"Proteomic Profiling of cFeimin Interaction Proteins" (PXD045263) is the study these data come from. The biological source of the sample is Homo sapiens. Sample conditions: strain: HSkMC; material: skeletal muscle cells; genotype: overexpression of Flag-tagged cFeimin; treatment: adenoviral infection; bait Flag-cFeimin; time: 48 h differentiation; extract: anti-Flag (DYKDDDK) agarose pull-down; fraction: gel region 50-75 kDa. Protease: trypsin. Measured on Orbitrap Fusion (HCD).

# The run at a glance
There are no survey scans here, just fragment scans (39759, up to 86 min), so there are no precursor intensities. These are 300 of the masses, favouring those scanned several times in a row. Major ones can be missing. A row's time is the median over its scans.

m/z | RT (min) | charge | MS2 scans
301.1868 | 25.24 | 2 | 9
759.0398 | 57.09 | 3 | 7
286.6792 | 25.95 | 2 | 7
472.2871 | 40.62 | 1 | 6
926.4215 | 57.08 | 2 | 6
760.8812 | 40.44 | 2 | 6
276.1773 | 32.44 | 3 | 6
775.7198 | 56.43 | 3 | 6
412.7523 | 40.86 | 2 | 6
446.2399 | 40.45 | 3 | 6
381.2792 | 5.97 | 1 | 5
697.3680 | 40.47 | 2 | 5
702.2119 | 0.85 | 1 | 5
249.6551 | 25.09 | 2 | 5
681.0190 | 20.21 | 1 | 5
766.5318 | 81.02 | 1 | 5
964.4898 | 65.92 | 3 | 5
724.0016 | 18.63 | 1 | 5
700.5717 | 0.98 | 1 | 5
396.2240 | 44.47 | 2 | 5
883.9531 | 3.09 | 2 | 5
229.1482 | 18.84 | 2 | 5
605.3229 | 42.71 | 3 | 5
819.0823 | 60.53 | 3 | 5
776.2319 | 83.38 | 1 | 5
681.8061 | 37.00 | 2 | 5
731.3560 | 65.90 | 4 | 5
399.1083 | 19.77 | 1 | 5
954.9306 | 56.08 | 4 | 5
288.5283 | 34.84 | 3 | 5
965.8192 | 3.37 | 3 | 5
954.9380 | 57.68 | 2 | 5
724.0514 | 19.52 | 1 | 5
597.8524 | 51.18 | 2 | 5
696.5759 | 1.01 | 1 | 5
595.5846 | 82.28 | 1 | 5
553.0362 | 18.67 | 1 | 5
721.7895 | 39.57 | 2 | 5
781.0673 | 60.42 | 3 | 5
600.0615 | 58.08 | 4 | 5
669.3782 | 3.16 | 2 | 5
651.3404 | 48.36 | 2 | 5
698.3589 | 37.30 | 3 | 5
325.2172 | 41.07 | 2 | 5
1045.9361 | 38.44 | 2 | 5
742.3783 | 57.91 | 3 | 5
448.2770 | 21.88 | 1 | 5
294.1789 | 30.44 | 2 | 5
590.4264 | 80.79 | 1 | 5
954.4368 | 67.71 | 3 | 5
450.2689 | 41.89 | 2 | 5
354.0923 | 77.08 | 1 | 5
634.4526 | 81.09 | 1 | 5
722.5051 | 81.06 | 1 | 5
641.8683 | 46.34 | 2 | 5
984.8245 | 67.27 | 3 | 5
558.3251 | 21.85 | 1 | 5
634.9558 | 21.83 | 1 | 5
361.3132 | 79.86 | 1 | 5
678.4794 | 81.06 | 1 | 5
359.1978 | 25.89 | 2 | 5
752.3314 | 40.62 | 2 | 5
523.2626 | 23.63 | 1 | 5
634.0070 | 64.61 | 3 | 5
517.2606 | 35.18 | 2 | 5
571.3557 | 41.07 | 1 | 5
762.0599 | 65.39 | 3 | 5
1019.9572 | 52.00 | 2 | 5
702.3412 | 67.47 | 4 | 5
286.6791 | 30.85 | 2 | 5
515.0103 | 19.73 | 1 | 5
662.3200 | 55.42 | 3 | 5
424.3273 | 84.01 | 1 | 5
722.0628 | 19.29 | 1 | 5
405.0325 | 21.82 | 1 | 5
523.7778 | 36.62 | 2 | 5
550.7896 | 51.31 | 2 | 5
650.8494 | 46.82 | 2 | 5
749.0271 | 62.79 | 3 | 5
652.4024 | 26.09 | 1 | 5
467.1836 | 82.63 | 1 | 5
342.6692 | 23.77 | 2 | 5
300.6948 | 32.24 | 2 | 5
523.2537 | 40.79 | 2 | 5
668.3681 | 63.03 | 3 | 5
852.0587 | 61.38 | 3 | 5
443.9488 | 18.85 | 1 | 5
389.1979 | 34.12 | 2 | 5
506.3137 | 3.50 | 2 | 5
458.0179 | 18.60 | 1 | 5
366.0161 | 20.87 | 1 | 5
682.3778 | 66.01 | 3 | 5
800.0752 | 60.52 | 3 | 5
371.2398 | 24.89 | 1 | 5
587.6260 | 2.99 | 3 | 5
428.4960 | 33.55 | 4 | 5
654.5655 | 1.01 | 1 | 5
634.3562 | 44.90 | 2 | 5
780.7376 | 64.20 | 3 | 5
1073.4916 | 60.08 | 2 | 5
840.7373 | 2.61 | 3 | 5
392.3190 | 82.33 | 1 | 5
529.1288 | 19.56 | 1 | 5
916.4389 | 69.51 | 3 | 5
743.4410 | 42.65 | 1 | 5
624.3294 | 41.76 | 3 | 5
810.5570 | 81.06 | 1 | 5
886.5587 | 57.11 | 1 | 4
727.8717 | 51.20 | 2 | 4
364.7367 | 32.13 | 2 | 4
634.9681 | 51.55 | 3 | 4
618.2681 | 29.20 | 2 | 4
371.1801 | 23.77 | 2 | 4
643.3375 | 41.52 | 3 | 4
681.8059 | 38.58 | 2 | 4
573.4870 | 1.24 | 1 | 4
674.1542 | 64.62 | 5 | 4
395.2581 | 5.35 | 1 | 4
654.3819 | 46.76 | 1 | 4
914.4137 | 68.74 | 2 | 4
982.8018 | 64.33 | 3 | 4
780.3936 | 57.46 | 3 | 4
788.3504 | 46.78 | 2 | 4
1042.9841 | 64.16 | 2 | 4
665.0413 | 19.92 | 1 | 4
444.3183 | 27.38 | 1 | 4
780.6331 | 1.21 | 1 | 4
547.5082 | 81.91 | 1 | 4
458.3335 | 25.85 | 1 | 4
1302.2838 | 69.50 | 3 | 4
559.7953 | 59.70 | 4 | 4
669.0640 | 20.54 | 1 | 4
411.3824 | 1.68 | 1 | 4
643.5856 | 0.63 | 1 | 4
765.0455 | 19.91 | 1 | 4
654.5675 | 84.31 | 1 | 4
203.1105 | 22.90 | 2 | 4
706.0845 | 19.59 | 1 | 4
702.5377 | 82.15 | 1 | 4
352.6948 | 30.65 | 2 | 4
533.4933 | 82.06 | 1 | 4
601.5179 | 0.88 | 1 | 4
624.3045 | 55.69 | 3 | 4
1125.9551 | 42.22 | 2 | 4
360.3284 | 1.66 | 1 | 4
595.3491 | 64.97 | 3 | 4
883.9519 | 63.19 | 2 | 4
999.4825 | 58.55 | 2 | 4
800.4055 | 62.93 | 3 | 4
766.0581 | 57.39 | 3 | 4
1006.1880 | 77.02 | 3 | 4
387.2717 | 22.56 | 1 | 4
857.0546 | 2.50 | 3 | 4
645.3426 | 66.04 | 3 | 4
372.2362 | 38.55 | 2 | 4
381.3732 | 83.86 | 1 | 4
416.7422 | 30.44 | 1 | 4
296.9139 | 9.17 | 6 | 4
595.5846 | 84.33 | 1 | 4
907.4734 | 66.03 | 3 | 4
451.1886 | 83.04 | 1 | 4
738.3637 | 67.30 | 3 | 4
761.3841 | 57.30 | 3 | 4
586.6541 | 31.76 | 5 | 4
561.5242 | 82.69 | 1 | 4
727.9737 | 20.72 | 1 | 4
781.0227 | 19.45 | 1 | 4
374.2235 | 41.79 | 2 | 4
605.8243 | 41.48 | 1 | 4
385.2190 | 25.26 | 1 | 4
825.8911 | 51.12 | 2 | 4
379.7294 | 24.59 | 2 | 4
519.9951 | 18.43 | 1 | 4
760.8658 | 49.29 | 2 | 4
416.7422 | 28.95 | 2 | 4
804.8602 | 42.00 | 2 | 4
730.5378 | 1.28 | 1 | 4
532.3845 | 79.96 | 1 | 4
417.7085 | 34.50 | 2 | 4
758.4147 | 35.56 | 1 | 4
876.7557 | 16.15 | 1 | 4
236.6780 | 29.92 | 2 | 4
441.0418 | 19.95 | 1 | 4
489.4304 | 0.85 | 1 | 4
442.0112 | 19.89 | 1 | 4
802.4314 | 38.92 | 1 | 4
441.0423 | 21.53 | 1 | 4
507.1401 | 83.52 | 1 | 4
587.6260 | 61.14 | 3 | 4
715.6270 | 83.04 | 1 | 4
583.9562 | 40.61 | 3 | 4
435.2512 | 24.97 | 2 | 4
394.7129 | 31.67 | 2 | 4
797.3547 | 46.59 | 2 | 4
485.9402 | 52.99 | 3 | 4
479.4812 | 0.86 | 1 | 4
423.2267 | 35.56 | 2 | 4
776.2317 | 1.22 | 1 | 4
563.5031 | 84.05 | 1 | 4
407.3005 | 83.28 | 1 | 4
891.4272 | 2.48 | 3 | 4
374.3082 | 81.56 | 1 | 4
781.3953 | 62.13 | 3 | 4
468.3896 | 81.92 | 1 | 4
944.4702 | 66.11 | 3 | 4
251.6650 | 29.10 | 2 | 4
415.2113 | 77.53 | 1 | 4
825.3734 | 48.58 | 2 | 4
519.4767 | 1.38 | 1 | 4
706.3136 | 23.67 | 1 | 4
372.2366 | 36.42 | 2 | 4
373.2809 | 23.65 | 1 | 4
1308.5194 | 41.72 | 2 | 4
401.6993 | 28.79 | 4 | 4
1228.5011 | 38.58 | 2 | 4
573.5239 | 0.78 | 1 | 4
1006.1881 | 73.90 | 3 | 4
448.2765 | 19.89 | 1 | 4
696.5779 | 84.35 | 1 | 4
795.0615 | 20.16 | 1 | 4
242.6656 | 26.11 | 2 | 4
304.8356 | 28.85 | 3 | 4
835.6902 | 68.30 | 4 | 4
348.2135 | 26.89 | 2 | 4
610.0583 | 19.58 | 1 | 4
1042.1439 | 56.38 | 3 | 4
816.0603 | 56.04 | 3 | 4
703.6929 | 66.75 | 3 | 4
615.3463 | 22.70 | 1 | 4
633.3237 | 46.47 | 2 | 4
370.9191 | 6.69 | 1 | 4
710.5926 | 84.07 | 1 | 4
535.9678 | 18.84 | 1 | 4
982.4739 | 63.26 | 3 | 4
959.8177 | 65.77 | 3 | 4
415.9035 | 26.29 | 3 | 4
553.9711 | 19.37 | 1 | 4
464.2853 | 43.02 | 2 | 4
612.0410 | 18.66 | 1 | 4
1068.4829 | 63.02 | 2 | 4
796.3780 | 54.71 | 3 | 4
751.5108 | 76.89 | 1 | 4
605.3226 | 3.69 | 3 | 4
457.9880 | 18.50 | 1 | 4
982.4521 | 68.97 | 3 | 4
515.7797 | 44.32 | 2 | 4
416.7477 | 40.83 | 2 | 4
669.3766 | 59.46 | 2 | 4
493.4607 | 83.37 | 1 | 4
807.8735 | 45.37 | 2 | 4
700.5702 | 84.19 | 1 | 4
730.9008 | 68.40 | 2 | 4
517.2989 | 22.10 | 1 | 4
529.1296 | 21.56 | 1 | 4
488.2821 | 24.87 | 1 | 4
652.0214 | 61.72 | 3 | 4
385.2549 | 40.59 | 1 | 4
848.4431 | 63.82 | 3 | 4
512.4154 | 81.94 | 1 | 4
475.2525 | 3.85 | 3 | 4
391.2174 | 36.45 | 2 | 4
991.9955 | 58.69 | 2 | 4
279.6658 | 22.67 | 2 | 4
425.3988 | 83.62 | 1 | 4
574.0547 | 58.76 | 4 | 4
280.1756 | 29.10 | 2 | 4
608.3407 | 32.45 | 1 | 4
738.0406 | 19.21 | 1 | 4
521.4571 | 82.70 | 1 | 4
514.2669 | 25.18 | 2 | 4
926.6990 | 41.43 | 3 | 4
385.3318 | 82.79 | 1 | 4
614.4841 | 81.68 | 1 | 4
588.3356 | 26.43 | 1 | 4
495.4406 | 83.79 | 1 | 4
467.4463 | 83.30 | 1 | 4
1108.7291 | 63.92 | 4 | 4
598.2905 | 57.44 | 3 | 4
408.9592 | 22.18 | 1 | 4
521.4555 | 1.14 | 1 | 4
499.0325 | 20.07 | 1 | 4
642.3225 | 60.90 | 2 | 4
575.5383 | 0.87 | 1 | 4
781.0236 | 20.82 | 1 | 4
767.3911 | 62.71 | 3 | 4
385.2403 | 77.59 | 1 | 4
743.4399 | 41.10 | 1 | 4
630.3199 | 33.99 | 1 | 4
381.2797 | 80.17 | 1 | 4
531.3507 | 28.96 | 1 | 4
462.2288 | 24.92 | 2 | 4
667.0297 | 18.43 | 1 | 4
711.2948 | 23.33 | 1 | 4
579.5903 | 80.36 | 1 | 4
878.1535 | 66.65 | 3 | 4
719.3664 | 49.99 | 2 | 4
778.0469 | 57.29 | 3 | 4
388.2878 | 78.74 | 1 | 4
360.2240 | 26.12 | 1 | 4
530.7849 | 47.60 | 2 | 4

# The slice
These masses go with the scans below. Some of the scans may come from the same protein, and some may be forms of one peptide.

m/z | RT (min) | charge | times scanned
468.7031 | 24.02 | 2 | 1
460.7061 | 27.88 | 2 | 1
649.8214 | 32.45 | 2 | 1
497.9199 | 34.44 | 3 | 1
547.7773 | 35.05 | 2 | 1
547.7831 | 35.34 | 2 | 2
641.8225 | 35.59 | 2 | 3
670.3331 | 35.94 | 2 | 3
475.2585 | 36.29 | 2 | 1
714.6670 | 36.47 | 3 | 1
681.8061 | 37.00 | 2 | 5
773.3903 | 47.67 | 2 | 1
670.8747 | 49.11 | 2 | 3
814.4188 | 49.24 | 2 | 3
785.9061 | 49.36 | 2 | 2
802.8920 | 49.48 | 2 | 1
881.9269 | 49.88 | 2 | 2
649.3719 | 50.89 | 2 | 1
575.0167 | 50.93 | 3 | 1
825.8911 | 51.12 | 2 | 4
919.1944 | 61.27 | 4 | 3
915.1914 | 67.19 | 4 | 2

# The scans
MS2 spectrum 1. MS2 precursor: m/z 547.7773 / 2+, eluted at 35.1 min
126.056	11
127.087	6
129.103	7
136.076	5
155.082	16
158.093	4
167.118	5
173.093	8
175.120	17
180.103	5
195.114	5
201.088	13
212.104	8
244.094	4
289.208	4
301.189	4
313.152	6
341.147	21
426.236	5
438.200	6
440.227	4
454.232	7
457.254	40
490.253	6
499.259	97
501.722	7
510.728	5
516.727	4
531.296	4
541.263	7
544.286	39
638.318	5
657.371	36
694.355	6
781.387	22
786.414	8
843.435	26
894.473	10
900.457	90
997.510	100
Fragment matches: internal PG-CO (127.087), internal PG (155.082), y1-NH3 (158.093), a2 (167.118), y1 (175.120), b2 (195.114), internal PGG (212.104), internal GGE (244.094), internal SPGA (313.152), internal PGGE (341.147), b5 (438.200), y5-NH3 (440.227), internal PGGEL (454.232), y5 (457.254), y11-H2O²⁺ (490.253), y11²⁺ (499.259), internal PGGELS (541.263), y6 (544.286), b7 (638.318), y7 (657.371), y8 (786.414), y9 (843.435), y10 (900.457), y11 (997.510)
Proposed peptide: PPGGELSPGAGR (high, 90%)
Source protein: Forkhead box protein C2 (FOXC2, Q99958)

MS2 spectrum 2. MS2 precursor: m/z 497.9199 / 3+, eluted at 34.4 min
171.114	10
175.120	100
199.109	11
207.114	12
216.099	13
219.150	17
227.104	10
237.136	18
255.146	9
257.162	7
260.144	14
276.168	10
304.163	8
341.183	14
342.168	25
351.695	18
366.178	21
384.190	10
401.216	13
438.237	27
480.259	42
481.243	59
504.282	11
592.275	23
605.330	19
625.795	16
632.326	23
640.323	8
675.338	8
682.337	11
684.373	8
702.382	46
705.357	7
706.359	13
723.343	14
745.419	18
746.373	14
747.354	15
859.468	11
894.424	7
Fragment matches: y1 (175.120), b2 (237.136), y2 (276.168), y6²⁺ (351.695), b3 (366.178), y4 (504.282), b5 (592.275), y5 (605.330), y6-H2O (684.373), y6 (702.382)
Proposed peptide: VHEPEPTPTVETR (very high, 99%)
Source protein: Monocarboxylate transporter 8 (SLC16A2, P36021)

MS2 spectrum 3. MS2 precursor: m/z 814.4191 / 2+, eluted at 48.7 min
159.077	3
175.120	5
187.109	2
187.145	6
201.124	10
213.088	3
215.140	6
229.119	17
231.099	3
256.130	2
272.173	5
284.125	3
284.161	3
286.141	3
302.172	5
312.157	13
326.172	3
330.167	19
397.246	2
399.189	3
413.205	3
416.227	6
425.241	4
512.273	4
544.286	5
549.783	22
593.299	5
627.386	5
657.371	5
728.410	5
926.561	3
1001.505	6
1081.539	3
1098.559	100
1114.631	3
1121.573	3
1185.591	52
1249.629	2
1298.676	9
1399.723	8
Fragment matches: internal SA (159.077), y1 (175.120), internal TL-CO (187.145), a2 (201.124), internal ET-H2O (213.088), internal TL (215.140), b2 (229.119), internal ET (231.099), internal PE(cam)-CO (256.130), y2 (272.173), internal PE(cam) (284.125), a3 (302.172), b3-H2O (312.157), b3 (330.167), y4 (416.227), b4-H2O (425.241), b5-H2O (512.273), y5 (544.286), y10²⁺ (549.783), y11²⁺ (593.299), y6 (657.371), y7 (728.410), y9 (1001.505), y10-NH3 (1081.539), y10 (1098.559), y11 (1185.591), y12 (1298.676), y13 (1399.723)
Proposed peptide: VETLSPE(cam)SALQGSPR (moderate, 75%)
Source protein: Forkhead box protein C2 (FOXC2, Q99958), if the peptide is right

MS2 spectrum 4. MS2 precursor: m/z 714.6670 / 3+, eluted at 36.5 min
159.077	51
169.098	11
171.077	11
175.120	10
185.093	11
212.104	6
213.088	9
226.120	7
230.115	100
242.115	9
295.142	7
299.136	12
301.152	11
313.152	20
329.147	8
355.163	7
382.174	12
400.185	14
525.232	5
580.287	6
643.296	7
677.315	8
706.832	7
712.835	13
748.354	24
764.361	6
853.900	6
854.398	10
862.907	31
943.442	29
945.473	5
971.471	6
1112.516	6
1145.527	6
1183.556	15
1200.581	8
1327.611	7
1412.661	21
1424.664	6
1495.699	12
Fragment matches: b2 (159.077), internal PA (169.098), internal SP (185.093), b3-H2O (212.104), y2-NH3 (213.088), internal PAG (226.120), b3 (230.115), internal GSP (242.115), b4-H2O (299.136), y3 (301.152), internal PAGS (313.152), y4-NH3 (355.163), b5-H2O (400.185), internal PAGSPD (525.232), y6 (580.287), internal PEHHAA (643.296), y14²⁺ (706.832), y18-H2O²⁺ (853.900), y18-NH3²⁺ (854.398), y18²⁺ (862.907), y9 (943.442), y12-NH3 (1183.556), y12 (1200.581), y14 (1412.661)
Proposed peptide: SAASTPAGSPDGSLPEHHAAAPN (high, 90%)
Source protein: Forkhead box protein C2 (FOXC2, Q99958)

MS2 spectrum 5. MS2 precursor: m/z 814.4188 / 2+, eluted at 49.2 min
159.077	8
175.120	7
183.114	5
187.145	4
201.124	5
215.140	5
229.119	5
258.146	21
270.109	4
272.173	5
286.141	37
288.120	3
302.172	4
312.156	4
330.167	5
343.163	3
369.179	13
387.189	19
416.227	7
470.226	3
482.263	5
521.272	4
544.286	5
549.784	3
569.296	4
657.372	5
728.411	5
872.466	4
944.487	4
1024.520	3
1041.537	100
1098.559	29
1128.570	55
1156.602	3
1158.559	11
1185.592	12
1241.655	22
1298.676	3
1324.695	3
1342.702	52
Fragment matches: internal SA (159.077), y1 (175.120), internal LS-H2O (183.114), internal TL-CO (187.145), internal LS (201.124), internal TL (215.140), a2 (258.146), internal E(cam)T-H2O (270.109), y2 (272.173), b2 (286.141), internal E(cam)T (288.120), internal TLS (302.172), b3-H2O (369.179), b3 (387.189), y4 (416.227), b4-H2O (482.263), y10²⁺ (521.272), y5 (544.286), b5-H2O (569.296), y6 (657.372), y7 (728.411), y9 (944.487), y10-NH3 (1024.520), y10 (1041.537), y11 (1128.570), y12 (1241.655), y13-H2O (1324.695), y13 (1342.702)
Proposed peptide: VE(cam)TLSPESALQGSPR (low, 60%) / (cam)-VETLSPESALQGSPR (very low, 10%)
Source protein: Forkhead box protein C2 (FOXC2, Q99958), if the peptide is right

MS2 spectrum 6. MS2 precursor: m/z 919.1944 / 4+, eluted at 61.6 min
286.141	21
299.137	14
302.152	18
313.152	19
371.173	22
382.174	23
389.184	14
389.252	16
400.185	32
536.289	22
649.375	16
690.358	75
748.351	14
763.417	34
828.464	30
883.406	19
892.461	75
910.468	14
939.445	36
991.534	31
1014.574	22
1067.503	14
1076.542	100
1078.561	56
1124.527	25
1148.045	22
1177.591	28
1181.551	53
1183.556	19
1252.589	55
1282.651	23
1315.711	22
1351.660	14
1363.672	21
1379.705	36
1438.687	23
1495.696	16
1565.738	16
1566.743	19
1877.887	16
Fragment matches: internal STP (286.141), b4-H2O (299.137), internal PGF (302.152), internal PAGS (313.152), internal PGFS (389.184), y3 (389.252), b5-H2O (400.185), y4 (536.289), y5 (649.375), y12²⁺ (690.358), y6 (763.417), y7-CH4SO (828.464), y7 (892.461), y8 (991.534), y9 (1078.561), b25²⁺ (1148.045), b14-H2O (1181.551), y11 (1282.651), y12-CH4SO (1315.711), y12 (1379.705)
Proposed peptide: SAASTPAGSPDGSLPEHHAAAPN(deam)GLPGFSVENIM(ox)TLR (moderate, 70%)
Source protein: Forkhead box protein C2 (FOXC2, Q99958), if the peptide is right

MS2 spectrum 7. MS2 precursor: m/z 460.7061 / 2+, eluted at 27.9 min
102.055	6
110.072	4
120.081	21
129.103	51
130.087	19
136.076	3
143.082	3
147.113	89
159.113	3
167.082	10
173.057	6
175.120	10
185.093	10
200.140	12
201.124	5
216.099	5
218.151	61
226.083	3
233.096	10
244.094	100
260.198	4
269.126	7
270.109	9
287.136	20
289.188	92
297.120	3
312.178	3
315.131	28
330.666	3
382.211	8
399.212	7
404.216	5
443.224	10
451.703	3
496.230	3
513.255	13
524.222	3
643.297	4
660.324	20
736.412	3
Fragment matches: a1 (102.055), immonium H (110.072), immonium F (120.081), y1 (175.120), a2 (233.096), y2 (312.178), y5²⁺ (330.666), y3 (399.212), p-H2O²⁺ (451.703), y4-NH3 (496.230), y4 (513.255), y5-NH3 (643.297), y5 (660.324)
Proposed peptide: EMFNSHR (very high, 99%)
Source protein: Forkhead box protein C2 (FOXC2, Q99958)

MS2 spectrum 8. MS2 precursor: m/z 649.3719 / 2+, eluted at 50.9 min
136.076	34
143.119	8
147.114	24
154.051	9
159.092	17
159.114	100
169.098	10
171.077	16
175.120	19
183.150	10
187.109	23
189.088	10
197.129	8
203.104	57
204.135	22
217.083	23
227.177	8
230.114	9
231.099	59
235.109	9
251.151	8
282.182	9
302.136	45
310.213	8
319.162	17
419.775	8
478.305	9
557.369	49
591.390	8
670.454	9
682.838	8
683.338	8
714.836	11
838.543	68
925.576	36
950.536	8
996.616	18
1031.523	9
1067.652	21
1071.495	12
Fragment matches: y1 (147.114), internal PA (169.098), internal PV (197.129), a2 (203.104), internal AAS (230.114), b2 (231.099), internal PAL (282.182), b3 (302.136), internal LPV (310.213), y8²⁺ (419.775), internal PALPV (478.305), y5 (557.369), internal PALPVI (591.390), y6 (670.454), y8 (838.543), y9 (925.576), y10 (996.616), y11 (1067.652)
Proposed peptide: SE(me)AASPALPVITK (high, 90%)
Source protein: Forkhead box protein C2 (FOXC2, Q99958)

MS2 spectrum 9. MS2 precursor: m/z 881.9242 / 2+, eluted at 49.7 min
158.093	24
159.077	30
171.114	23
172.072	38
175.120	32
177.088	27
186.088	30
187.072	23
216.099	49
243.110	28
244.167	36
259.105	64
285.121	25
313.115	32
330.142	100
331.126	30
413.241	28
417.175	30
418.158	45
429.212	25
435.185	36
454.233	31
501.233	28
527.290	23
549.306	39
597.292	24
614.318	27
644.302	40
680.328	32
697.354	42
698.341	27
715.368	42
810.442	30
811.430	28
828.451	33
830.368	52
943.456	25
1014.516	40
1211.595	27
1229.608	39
Fragment matches: internal NA-CO (158.093), y2-H2O (159.077), b2 (171.114), internal GN (172.072), y2 (177.088), internal NA (186.088), internal GE (187.072), internal SQ (216.099), internal GNA (243.110), internal SGN (259.105), y4-H2O (330.142), y4-NH3 (331.126), b4 (413.241), y5-H2O (417.175), y5-NH3 (418.158), y5 (435.185), b5 (527.290), b6-NH3 (597.292), b6 (614.318), y7-H2O (644.302), b7-H2O (697.354), b7-NH3 (698.341), b7 (715.368), b8-H2O (810.442), b8-NH3 (811.430), b8 (828.451), b10 (1014.516), b12-H2O (1211.595), b12 (1229.608)
Proposed peptide: LGIENSTLGESQVSGNAS (very high, 99%)
Source protein: Forkhead box protein C2 (FOXC2, Q99958)

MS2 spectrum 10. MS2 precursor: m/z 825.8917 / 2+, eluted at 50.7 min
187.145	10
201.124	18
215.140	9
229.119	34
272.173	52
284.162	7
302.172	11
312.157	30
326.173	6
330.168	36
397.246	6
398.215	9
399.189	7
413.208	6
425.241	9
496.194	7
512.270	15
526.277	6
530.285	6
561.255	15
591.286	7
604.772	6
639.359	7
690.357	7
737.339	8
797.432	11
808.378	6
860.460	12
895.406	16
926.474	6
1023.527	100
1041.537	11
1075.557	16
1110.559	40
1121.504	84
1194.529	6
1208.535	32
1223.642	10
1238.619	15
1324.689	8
Fragment matches: internal TL-CO (187.145), a2 (201.124), internal TL (215.140), b2 (229.119), y2 (272.173), a3 (302.172), b3-H2O (312.157), b3 (330.168), y4-H3PO4 (398.215), b4-H2O (425.241), y4 (496.194), b5-H2O (512.270), y5-H3PO4 (526.277), b5 (530.285), y10²⁺ (561.255), y11²⁺ (604.772), y6-H3PO4 (639.359), y6 (737.339), y8-H3PO4 (797.432), y7 (808.378), y8 (895.406), y9-H3PO4 (926.474), y10-H3PO4 (1023.527), y11-H3PO4 (1110.559), y10 (1121.504), y11 (1208.535), y12-H3PO4 (1223.642), y13-H3PO4 (1324.689)
Proposed peptide: VETLSPESALQGS(ph)PR (very high, 98%)
Source protein: Forkhead box protein C2 (FOXC2, Q99958)

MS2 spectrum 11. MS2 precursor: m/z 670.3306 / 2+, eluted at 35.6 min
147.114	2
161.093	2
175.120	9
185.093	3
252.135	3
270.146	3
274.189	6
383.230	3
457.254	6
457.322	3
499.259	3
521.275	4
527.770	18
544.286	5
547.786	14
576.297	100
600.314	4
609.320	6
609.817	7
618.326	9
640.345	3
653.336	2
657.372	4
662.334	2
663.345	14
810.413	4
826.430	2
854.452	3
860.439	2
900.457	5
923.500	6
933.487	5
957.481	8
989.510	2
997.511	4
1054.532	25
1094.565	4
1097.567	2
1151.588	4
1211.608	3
Against scan 1, the neutral mass is about 245.11 Da heavier. Recurring here: that scan's y1, y5, y6 and y7.
Fragment matches: a2 (161.093), y1 (175.120), internal SP (185.093), internal PPG (252.135), y5 (457.254), y11²⁺ (527.770), y6 (544.286), y12²⁺ (576.297), y7-NH3 (640.345), y7 (657.372), y9 (900.457), y10 (957.481), y11 (1054.532), y12 (1151.588)
Proposed peptide: TSPPGGE(cam)LSPGAGR (moderate, 70%)
Source protein: Forkhead box protein C2 (FOXC2, Q99958), if the peptide is right

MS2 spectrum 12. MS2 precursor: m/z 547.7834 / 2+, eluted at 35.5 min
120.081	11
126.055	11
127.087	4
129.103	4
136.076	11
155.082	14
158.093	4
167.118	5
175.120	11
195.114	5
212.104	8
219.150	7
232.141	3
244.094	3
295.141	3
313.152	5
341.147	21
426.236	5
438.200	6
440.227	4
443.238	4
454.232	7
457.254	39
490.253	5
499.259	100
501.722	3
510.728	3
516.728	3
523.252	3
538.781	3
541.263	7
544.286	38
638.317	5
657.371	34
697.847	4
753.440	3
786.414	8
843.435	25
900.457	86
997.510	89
Same precursor as scan 1 and at about the same time. Shared peaks include scan 1's y5, y6, y7, y8, y9, y10, y11 and y11²⁺.
Fragment matches: internal PG-CO (127.087), internal PG (155.082), y1-NH3 (158.093), a2 (167.118), y1 (175.120), b2 (195.114), internal PGG (212.104), y2 (232.141), internal GGE (244.094), internal SPGA (313.152), internal PGGE (341.147), b5 (438.200), y5-NH3 (440.227), internal PGGEL (454.232), y5 (457.254), y11-H2O²⁺ (490.253), y11²⁺ (499.259), p-H2O²⁺ (538.781), internal PGGELS (541.263), y6 (544.286), b7 (638.317), y7 (657.371), y8 (786.414), y9 (843.435), y10 (900.457), y11 (997.510)
Proposed peptide: PPGGELSPGAGR (very high, 99%)
Source protein: Forkhead box protein C2 (FOXC2, Q99958)

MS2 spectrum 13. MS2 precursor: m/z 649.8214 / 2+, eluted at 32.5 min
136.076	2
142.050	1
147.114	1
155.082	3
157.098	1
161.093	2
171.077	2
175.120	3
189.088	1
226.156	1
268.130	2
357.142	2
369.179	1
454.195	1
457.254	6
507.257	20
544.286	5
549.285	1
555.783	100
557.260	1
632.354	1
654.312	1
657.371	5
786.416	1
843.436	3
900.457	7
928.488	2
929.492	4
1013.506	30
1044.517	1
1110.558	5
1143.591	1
Compared with scan 12, this peptide measures about 204.08 Da heavier. Recurring here: scan 12's y1, y5, y6, y7, y8, y9 and y10.
Fragment matches: internal PG (155.082), a2 (161.093), b2-H2O (171.077), y1 (175.120), b2 (189.088), b3-H2O (268.130), internal P(ox)GGE (357.142), internal PP(ox)GGE (454.195), y5 (457.254), y11²⁺ (507.257), y6 (544.286), y12²⁺ (555.783), internal P(ox)GGELS (557.260), y7 (657.371), y8 (786.416), y9 (843.436), y10 (900.457), y11 (1013.506), y12 (1110.558)
Proposed peptide: TSPP(ox)GGELSPGAGR (high, 90%)
Source protein: Forkhead box protein C2 (FOXC2, Q99958)

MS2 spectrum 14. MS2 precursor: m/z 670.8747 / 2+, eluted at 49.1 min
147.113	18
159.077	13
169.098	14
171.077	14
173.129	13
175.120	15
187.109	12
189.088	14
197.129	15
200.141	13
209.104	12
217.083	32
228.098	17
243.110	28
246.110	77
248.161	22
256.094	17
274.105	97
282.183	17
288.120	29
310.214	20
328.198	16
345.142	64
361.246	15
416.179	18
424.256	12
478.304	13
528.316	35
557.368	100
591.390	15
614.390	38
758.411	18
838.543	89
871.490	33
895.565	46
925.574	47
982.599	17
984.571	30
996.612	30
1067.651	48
Fragment matches: y1 (147.113), internal AS (159.077), internal PA (169.098), internal PV (197.129), a2 (246.110), y2 (248.161), b2-H2O (256.094), b2 (274.105), internal PAL (282.183), internal LPV (310.214), b3 (345.142), y3 (361.246), b4 (416.179), internal PALPV (478.304), y5 (557.368), internal PALPVI (591.390), y8 (838.543), y9 (925.574), y10 (996.612), y11 (1067.651)
Proposed peptide: (cam)-SEAASPALPVITK (low, 45%) / SE(cam)AASPALPVITK (very low, 25%)
Source protein: Forkhead box protein C2 (FOXC2, Q99958), if the peptide is right

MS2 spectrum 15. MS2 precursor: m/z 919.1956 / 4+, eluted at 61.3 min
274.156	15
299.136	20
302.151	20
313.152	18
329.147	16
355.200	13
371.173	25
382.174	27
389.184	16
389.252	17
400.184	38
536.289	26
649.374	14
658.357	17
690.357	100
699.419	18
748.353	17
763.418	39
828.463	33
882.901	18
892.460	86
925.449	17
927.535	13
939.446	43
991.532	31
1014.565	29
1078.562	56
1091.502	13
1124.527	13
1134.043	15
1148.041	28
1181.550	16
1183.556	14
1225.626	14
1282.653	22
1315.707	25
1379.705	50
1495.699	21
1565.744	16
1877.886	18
Fragment matches: b4-H2O (299.136), internal PGF (302.151), internal PAGS (313.152), internal GSLP (355.200), internal PGFS (389.184), y3 (389.252), b5-H2O (400.184), y4 (536.289), y5 (649.374), y12-CH4SO²⁺ (658.357), y12²⁺ (690.357), y6-CH4SO (699.419), y6 (763.418), y7-CH4SO (828.463), y7 (892.460), y8-CH4SO (927.535), y8 (991.532), y9-CH4SO (1014.565), y9 (1078.562), b24²⁺ (1091.502), b25²⁺ (1148.041), b14-H2O (1181.550), y10 (1225.626), y11 (1282.653), y12-CH4SO (1315.707), y12 (1379.705)
Proposed peptide: SAASTPAGSPDGSLPEHHAAAPN(deam)GLPGFSVENIM(ox)TLR (moderate, 65%)
Source protein: Forkhead box protein C2 (FOXC2, Q99958), if the peptide is right

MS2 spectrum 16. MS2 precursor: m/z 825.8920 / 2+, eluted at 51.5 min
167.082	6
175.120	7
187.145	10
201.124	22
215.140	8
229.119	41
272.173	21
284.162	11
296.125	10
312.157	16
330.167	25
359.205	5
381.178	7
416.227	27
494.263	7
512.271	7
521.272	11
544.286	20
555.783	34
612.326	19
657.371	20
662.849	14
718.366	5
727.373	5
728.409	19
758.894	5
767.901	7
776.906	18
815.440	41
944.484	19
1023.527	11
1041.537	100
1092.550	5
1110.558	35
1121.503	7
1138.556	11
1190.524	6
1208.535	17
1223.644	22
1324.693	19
Same precursor as scan 10. A modification may sit on another residue here, which would move the fragments between the two sites. The peaks in common include scan 10's b2, b3, y2 and y11.
Fragment matches: y1 (175.120), internal TL-CO (187.145), a2 (201.124), internal TL (215.140), b2 (229.119), y2 (272.173), b3-H2O (312.157), b3 (330.167), y3 (359.205), y4 (416.227), b5-H3PO4 (512.271), y10²⁺ (521.272), y5 (544.286), y11-H3PO4²⁺ (555.783), y12-H3PO4²⁺ (612.326), y6 (657.371), y13-H3PO4²⁺ (662.849), y14-H3PO4²⁺ (727.373), y7 (728.409), p-H3PO4²⁺ (776.906), y8 (815.440), y9 (944.484), y10-H2O (1023.527), y10 (1041.537), y11-H3PO4 (1110.558), y11-H2O (1190.524), y11 (1208.535), y12-H3PO4 (1223.644), y13-H3PO4 (1324.693)
Proposed peptide: VETLS(ph)PESALQGSPR (very high, 99%)
Source protein: Forkhead box protein C2 (FOXC2, Q99958)

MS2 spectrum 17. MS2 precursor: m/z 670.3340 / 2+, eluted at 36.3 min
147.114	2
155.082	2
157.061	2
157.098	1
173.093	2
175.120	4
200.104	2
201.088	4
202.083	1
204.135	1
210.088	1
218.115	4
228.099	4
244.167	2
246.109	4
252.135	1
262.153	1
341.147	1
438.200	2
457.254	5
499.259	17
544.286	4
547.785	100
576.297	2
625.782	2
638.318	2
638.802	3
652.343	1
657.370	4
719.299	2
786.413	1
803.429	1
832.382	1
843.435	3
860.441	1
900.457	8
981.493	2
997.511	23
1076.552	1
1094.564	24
Fragment matches: no assignments
Proposed peptide: unidentified

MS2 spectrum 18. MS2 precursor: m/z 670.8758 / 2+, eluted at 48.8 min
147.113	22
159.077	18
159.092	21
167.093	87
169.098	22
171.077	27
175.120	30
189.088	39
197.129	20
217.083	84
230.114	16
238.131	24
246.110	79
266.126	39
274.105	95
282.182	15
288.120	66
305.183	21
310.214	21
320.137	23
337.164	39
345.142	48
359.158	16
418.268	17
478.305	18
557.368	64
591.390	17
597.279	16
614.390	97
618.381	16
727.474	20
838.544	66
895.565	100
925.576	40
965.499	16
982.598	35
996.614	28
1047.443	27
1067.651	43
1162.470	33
Fragment matches: no assignments
Proposed peptide: no reliable match

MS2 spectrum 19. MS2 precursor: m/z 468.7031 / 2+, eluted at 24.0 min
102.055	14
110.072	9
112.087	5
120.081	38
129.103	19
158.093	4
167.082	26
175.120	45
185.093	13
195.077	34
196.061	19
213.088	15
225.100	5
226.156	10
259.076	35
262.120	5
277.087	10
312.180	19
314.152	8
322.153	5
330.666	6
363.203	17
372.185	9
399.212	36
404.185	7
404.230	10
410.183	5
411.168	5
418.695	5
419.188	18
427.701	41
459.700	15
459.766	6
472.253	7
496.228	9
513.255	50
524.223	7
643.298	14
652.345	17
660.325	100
Compared with scan 7, this peptide measures about 15.99 Da heavier. The peaks in common include that scan's y1, y2, y3, y4, y5 and y5²⁺.
Fragment matches: a1 (102.055), immonium H (110.072), immonium R-NH3 (112.087), immonium F (120.081), y1-NH3 (158.093), y1 (175.120), b2-CH4SO (213.088), internal SH (225.100), b2-H2O (259.076), internal FN (262.120), b2 (277.087), y2 (312.180), y5-NH3²⁺ (322.153), y5²⁺ (330.666), y6-CH4SO²⁺ (372.185), y3 (399.212), y6²⁺ (404.185), p-H2O²⁺ (459.700), y4-NH3 (496.228), y4 (513.255), y5-NH3 (643.298), y5 (660.325)
Proposed peptide: EM(ox)FNSHR (very high, 99%)
Source protein: Forkhead box protein C2 (FOXC2, Q99958)

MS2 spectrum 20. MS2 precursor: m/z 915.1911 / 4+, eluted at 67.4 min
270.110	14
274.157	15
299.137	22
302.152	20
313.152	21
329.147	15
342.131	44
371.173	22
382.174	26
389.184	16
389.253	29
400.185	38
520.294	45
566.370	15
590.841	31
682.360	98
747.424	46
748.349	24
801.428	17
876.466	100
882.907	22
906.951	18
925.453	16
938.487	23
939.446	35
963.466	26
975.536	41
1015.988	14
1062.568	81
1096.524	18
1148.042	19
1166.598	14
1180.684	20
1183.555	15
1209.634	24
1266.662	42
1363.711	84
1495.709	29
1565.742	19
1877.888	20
Fragment matches: internal PDG (270.110), b4-H2O (299.137), internal PGF (302.152), internal PAGS (313.152), internal PGFS (389.184), y3 (389.253), b5-H2O (400.185), y4 (520.294), y12²⁺ (682.360), y6 (747.424), y7 (876.466), y8 (975.536), y9 (1062.568), b25²⁺ (1148.042), y10 (1209.634), y11 (1266.662), y12 (1363.711)
Proposed peptide: SAASTPAGSPDGSLPEHHAAAPN(deam)GLPGFSVENIMTLR (moderate, 65%)
Source protein: Forkhead box protein C2 (FOXC2, Q99958), if the peptide is right

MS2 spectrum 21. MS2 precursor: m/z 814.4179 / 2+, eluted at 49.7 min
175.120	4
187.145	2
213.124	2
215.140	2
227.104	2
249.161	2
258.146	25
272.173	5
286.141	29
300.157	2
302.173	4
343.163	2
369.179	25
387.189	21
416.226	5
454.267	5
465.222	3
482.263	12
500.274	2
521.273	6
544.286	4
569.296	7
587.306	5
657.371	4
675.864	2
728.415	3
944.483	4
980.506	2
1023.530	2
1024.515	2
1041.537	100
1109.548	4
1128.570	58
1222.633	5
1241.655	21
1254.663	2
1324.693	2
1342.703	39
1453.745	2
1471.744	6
Fragment matches: y1 (175.120), internal TL-CO (187.145), internal TL (215.140), internal PE (227.104), a2 (258.146), y2 (272.173), b2 (286.141), internal TLS (302.173), b3-H2O (369.179), b3 (387.189), y4 (416.226), b4-H2O (482.263), b4 (500.274), y10²⁺ (521.273), y5 (544.286), b5-H2O (569.296), b5 (587.306), y6 (657.371), y7 (728.415), y9 (944.483), y10-H2O (1023.530), y10-NH3 (1024.515), y10 (1041.537), y11 (1128.570), y12 (1241.655), y13-H2O (1324.693), y13 (1342.703), y14 (1471.744)
Proposed peptide: (cam)-VETLSPESALQGSPR (low, 45%) / VE(cam)TLSPESALQGSPR (very low, 20%)
Source protein: Forkhead box protein C2 (FOXC2, Q99958), if the peptide is right

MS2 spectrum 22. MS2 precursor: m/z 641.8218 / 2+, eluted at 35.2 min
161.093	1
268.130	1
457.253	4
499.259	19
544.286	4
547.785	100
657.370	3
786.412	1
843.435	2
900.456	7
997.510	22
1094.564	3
Relative to scan 13, the neutral mass is about 16.00 Da lighter. Recurring here: scan 13's y5, y6, y7, y8, y9 and y10. Moved by the same mass, divided by the ion's charge: scan 13's y11 to 997.510, y11²⁺ to 499.259, y12 to 1094.564, y12²⁺ to 547.785.
Fragment matches: a2 (161.093), b3-H2O (268.130), y5 (457.253), y11²⁺ (499.259), y6 (544.286), y12²⁺ (547.785), y7 (657.370), y8 (786.412), y9 (843.435), y10 (900.456), y11 (997.510), y12 (1094.564)
Proposed peptide: TSPPGGELSPGAGR (very high, 99%)
Source protein: Forkhead box protein C2 (FOXC2, Q99958)

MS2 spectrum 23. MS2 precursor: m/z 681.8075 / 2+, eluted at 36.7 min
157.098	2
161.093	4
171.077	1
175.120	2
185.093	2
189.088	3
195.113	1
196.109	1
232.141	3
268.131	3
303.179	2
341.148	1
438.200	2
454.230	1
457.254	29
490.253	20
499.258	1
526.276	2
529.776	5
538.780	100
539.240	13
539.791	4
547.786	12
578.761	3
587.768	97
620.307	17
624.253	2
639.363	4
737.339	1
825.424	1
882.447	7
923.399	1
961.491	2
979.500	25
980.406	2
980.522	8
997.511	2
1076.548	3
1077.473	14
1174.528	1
Relative to scan 22, the neutral mass is about 79.97 Da heavier. The peaks in common include that scan's y5. Moved by the same mass, divided by the ion's charge: that scan's y6 to 624.253, y7 to 737.339, y9 to 923.399, y11 to 1077.473, y11²⁺ to 539.240.
Fragment matches: internal SP-CO (157.098), a2 (161.093), b2-H2O (171.077), y1 (175.120), internal SP (185.093), b2 (189.088), internal PP (195.113), y2 (232.141), b3-H2O (268.131), y3 (303.179), internal PGGE (341.148), internal PPGGE (438.200), internal PGGEL (454.230), y5 (457.254), y11-H3PO4²⁺ (490.253), y6-H3PO4 (526.276), y12-H3PO4²⁺ (538.780), y11²⁺ (539.240), y12-H2O²⁺ (578.761), y12²⁺ (587.768), y6 (624.253), y7-H3PO4 (639.363), y7 (737.339), y9-H3PO4 (825.424), y10-H3PO4 (882.447), y9 (923.399), y11-H3PO4 (979.500), y12-H3PO4 (1076.548), y11 (1077.473), y12 (1174.528)
Proposed peptide: TSPPGGELS(ph)PGAGR (very high, 99%)
Source protein: Forkhead box protein C2 (FOXC2, Q99958)

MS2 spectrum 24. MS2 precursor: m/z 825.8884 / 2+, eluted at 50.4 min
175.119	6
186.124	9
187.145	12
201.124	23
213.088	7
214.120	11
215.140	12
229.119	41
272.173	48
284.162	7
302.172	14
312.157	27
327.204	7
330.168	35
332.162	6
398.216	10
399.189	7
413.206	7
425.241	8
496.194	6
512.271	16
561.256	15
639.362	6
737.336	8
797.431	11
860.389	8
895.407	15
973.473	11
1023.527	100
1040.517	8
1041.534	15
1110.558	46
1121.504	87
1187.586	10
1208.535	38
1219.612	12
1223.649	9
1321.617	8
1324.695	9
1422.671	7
The same precursor as scan 10 and at about the same time. The peaks in common include that scan's b3, y2, y4, y6, y8, y10, y10²⁺ and y11.
Fragment matches: y1 (175.119), internal TL-CO (187.145), a2 (201.124), internal TL (215.140), b2 (229.119), y2 (272.173), a3 (302.172), b3-H2O (312.157), b3 (330.168), y4-H3PO4 (398.216), b4-H2O (425.241), y4 (496.194), b5-H2O (512.271), y10²⁺ (561.256), y6-H3PO4 (639.362), y6 (737.336), y8-H3PO4 (797.431), y8 (895.407), y10-H3PO4 (1023.527), y11-H3PO4 (1110.558), y10 (1121.504), y11 (1208.535), y12-H3PO4 (1223.649), y12 (1321.617), y13-H3PO4 (1324.695), y13 (1422.671)
Proposed peptide: VETLSPESALQGS(ph)PR (very high, 98%)
Source protein: Forkhead box protein C2 (FOXC2, Q99958)

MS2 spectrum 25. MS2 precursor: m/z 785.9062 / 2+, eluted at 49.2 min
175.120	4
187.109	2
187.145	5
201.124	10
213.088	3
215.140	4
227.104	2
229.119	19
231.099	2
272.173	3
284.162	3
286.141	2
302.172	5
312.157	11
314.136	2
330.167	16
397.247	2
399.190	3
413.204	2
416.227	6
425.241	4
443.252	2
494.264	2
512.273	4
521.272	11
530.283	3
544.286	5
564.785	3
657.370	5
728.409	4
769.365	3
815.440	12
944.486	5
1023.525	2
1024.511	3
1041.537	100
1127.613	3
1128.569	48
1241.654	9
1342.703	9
Against scan 24, the neutral mass is about 79.96 Da lighter. Shared peaks include that scan's b2, b3, y1 and y2. Moved by the same mass, divided by the ion's charge: that scan's y4 to 416.227, y6 to 657.370, y8 to 815.440, y10 to 1041.537, y10²⁺ to 521.272.
Fragment matches: y1 (175.120), internal TL-CO (187.145), a2 (201.124), internal ET-H2O (213.088), internal TL (215.140), internal PE (227.104), b2 (229.119), internal ET (231.099), y2 (272.173), a3 (302.172), b3-H2O (312.157), internal SPE (314.136), b3 (330.167), y4 (416.227), b4-H2O (425.241), b4 (443.252), b5-H2O (512.273), y10²⁺ (521.272), b5 (530.283), y5 (544.286), y11²⁺ (564.785), y6 (657.370), y7 (728.409), y8 (815.440), y9 (944.486), y10-H2O (1023.525), y10-NH3 (1024.511), y10 (1041.537), y11 (1128.569), y12 (1241.654), y13 (1342.703)
Proposed peptide: VETLSPESALQGSPR (very high, 99%)
Source protein: Forkhead box protein C2 (FOXC2, Q99958)

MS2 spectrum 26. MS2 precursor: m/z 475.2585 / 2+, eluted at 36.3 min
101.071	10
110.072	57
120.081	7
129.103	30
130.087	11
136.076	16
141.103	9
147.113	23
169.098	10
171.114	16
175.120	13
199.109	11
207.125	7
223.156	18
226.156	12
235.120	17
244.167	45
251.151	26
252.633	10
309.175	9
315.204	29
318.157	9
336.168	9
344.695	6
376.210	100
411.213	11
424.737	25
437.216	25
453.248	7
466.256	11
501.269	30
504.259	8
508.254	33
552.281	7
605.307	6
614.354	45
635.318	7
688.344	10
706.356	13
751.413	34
Fragment matches: immonium H (110.072), y1-H2O (129.103), y1-NH3 (130.087), internal AP-CO (141.103), y1 (147.113), internal AP (169.098), a2 (171.114), b2 (199.109), internal PH-CO (207.125), internal HL-CO (223.156), y2-H2O (226.156), internal PH (235.120), y2 (244.167), internal HL (251.151), y3 (315.204), b3 (336.168), y7²⁺ (376.210), y8²⁺ (424.737), internal HLAD (437.216), p-H2O²⁺ (466.256), y5 (501.269), internal PHLADA (605.307), y6 (614.354), b6 (635.318), b7-H2O (688.344), b7 (706.356), y7 (751.413)
Proposed peptide: TPHLADAPK (very high, 99%)
Source protein: Forkhead box protein C2 (FOXC2, Q99958)

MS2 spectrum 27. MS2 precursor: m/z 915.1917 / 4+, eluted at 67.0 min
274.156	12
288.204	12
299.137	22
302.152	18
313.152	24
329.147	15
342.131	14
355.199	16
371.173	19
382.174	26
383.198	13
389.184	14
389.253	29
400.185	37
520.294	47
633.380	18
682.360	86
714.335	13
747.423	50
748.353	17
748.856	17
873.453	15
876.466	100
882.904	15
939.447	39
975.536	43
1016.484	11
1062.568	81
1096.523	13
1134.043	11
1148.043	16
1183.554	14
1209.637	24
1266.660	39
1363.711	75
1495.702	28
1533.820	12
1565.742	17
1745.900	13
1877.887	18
Fragment matches: y2 (288.204), b4-H2O (299.137), internal PGF (302.152), internal PAGS (313.152), internal GSLP (355.199), internal PN(deam)GL (383.198), internal PGFS (389.184), y3 (389.253), b5-H2O (400.185), y4 (520.294), y5 (633.380), y12²⁺ (682.360), y6 (747.423), y16²⁺ (873.453), y7 (876.466), y8 (975.536), y9 (1062.568), b25²⁺ (1148.043), y10 (1209.637), y11 (1266.660), y12 (1363.711), y14 (1533.820), y16 (1745.900)
Proposed peptide: SAASTPAGSPDGSLPEHHAAAPN(deam)GLPGFSVENIMTLR (high, 90%)
Source protein: Forkhead box protein C2 (FOXC2, Q99958)

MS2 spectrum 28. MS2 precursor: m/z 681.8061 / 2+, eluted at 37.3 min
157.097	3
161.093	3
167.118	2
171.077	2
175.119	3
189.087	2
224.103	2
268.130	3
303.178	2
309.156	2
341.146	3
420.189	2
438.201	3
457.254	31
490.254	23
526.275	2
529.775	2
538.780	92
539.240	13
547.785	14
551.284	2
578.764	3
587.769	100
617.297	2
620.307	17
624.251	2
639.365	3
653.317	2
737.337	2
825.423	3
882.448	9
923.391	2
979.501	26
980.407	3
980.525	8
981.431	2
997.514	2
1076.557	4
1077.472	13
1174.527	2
The same precursor as scan 23. Shared peaks include scan 23's y5, y6, y7, y9, y11, y11²⁺, y12 and y12²⁺.
Fragment matches: a2 (161.093), b2-H2O (171.077), y1 (175.119), b2 (189.087), b3-H2O (268.130), y3 (303.178), internal PPGG (309.156), internal PGGE (341.146), internal PPGGE (438.201), y5 (457.254), y11-H3PO4²⁺ (490.254), y6-H3PO4 (526.275), y12-H3PO4²⁺ (538.780), y11²⁺ (539.240), internal PPGGEL (551.284), y12-H2O²⁺ (578.764), y12²⁺ (587.769), y6 (624.251), y7-H3PO4 (639.365), y7 (737.337), y9-H3PO4 (825.423), y10-H3PO4 (882.448), y9 (923.391), y11-H3PO4 (979.501), y12-H3PO4 (1076.557), y11 (1077.472), y12 (1174.527)
Proposed peptide: TSPPGGELS(ph)PGAGR (very high, 99%)
Source protein: Forkhead box protein C2 (FOXC2, Q99958)

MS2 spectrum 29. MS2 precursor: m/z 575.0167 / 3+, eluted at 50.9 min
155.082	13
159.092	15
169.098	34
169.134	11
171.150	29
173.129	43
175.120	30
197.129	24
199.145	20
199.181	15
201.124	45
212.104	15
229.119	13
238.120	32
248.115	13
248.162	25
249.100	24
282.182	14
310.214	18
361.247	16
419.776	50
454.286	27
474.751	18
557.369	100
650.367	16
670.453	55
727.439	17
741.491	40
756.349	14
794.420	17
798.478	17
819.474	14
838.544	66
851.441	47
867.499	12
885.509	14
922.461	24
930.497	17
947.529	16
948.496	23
Compared with scan 8, this peptide measures about 425.30 Da heavier. Recurring here: that scan's y5, y6, y8 and y8²⁺. Shifted by that mass: that scan's b3 to 727.439 (b7 here).
Fragment matches: internal PA (169.098), internal PV-CO (169.134), a2 (171.150), internal PV (197.129), b2 (199.145), y2 (248.162), internal PAL (282.182), internal LPV (310.214), y3 (361.247), y8²⁺ (419.776), y9-H2O²⁺ (454.286), y5 (557.369), y6 (670.453), b7 (727.439), y7 (741.491), b8 (798.478), y8 (838.544), b9-H2O (867.499), b9 (885.509)
Proposed peptide: VVIKSEAASPALPVITK (very high, 99%)
Source protein: Forkhead box protein C2 (FOXC2, Q99958)

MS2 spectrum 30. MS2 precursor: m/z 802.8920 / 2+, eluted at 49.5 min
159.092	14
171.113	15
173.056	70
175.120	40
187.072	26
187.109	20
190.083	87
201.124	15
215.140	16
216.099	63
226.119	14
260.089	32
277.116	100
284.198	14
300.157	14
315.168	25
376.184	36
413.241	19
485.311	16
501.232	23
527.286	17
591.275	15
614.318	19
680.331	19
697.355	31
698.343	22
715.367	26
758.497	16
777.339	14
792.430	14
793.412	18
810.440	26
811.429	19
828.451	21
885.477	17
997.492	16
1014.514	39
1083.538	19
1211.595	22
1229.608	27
Relative to scan 9, the neutral mass is about 158.06 Da lighter. The peaks in common include scan 9's b2, b4, b5, b6, b7, b8, b10 and b12. Moved by the same mass: that scan's y5 to 277.116 (y3 here).
Fragment matches: b2 (171.113), y2-NH3 (173.056), internal GE (187.072), internal VS (187.109), y2 (190.083), internal TL (215.140), internal SQ (216.099), y3-NH3 (260.089), y3 (277.116), b3 (284.198), internal GIE (300.157), internal SQV (315.168), y4 (376.184), b4 (413.241), b5 (527.286), y6 (591.275), b6 (614.318), b7-H2O (697.355), b7-NH3 (698.343), b7 (715.367), y8 (777.339), b8-H2O (810.440), b8-NH3 (811.429), b8 (828.451), b9 (885.477), b10-NH3 (997.492), b10 (1014.514), b11-H2O (1083.538), b12-H2O (1211.595), b12 (1229.608)
Proposed peptide: LGIENSTLGESQVSGN (very high, 99%)
Source protein: Forkhead box protein C2 (FOXC2, Q99958)

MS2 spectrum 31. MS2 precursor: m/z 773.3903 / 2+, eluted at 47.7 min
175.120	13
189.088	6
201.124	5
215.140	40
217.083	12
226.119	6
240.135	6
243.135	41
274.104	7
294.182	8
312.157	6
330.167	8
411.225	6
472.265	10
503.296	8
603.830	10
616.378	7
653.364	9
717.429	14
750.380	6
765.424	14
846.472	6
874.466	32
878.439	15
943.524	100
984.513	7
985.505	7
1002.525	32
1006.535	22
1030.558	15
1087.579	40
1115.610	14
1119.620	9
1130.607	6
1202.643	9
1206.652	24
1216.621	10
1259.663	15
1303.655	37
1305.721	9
Fragment matches: y1 (175.120), internal ES-CO (189.088), a2 (215.140), internal ES (217.083), b2 (243.135), internal SEG (274.104), b3-H2O (312.157), b3 (330.167), y8²⁺ (472.265), y4 (503.296), y5 (616.378), y6 (717.429), y7 (846.472), y8 (943.524), y9 (1030.558), y10 (1087.579), y11 (1216.621), y12 (1303.655)
Proposed peptide: LESEGSPETLTNLR (very high, 99%)
Source protein: Very-long-chain (3R)-3-hydroxyacyl-CoA dehydratase 3 (HACD3, Q9P035)

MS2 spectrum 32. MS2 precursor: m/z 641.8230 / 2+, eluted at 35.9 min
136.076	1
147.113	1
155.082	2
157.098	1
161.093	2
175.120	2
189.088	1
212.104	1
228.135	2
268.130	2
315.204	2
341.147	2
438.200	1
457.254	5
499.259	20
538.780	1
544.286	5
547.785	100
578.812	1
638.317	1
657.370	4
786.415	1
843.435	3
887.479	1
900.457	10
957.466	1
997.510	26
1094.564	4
The same precursor as scan 22. Shared peaks include that scan's y7, y8, y9, y10, y11, y11²⁺, y12 and y12²⁺.
Fragment matches: internal PG (155.082), a2 (161.093), y1 (175.120), b2 (189.088), internal PGG (212.104), b3-H2O (268.130), internal PGGE (341.147), internal PPGGE (438.200), y5 (457.254), y11²⁺ (499.259), y12-H2O²⁺ (538.780), y6 (544.286), y12²⁺ (547.785), y7 (657.370), y8 (786.415), y9 (843.435), y10 (900.457), y11 (997.510), y12 (1094.564)
Proposed peptide: TSPPGGELSPGAGR (very high, 99%)
Source protein: Forkhead box protein C2 (FOXC2, Q99958)

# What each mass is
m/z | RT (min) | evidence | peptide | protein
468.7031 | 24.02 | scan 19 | EM(ox)FNSHR | FOXC2
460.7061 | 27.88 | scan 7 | EMFNSHR | FOXC2
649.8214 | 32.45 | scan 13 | TSPP(ox)GGELSPGAGR | FOXC2
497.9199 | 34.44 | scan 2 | VHEPEPTPTVETR | SLC16A2
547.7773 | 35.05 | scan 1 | PPGGELSPGAGR | FOXC2
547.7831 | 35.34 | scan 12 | PPGGELSPGAGR | FOXC2
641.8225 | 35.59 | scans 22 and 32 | TSPPGGELSPGAGR | FOXC2
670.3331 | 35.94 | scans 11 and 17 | TSPPGGE(cam)LSPGAGR (uncertain) | FOXC2, if the peptide is right
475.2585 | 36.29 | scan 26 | TPHLADAPK | FOXC2
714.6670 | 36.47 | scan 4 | SAASTPAGSPDGSLPEHHAAAPN | FOXC2
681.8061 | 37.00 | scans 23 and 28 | TSPPGGELS(ph)PGAGR | FOXC2
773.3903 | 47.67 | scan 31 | LESEGSPETLTNLR | HACD3
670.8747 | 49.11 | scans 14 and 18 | (cam)-SEAASPALPVITK (only a guess) | FOXC2, if the peptide is right
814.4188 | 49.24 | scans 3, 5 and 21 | VETLSPE(cam)SALQGSPR (uncertain) | FOXC2, if the peptide is right
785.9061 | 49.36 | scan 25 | VETLSPESALQGSPR | FOXC2
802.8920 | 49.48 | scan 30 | LGIENSTLGESQVSGN | FOXC2
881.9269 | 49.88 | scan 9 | LGIENSTLGESQVSGNAS | FOXC2
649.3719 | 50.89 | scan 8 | SE(me)AASPALPVITK | FOXC2
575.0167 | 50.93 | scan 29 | VVIKSEAASPALPVITK | FOXC2
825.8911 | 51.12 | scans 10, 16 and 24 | VETLS(ph)PESALQGSPR | FOXC2
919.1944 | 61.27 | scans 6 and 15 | SAASTPAGSPDGSLPEHHAAAPN(deam)GLPGFSVENIM(ox)TLR (uncertain) | FOXC2, if the peptide is right
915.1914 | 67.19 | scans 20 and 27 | SAASTPAGSPDGSLPEHHAAAPN(deam)GLPGFSVENIMTLR | FOXC2

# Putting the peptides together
- Scans 1, 4, 7, 8, 9, 10, 12, 13, 16, 19, 22, 23, 24, 25, 26, 27, 28, 29, 30 and 32: 11 peptides of Forkhead box protein C2 (FOXC2, Q99958). These scans cover residues 197-205, 211-293 and 452-476 of its 501 residues. Scans 3, 5, 6, 11, 14, 15, 20 and 21 may belong here too.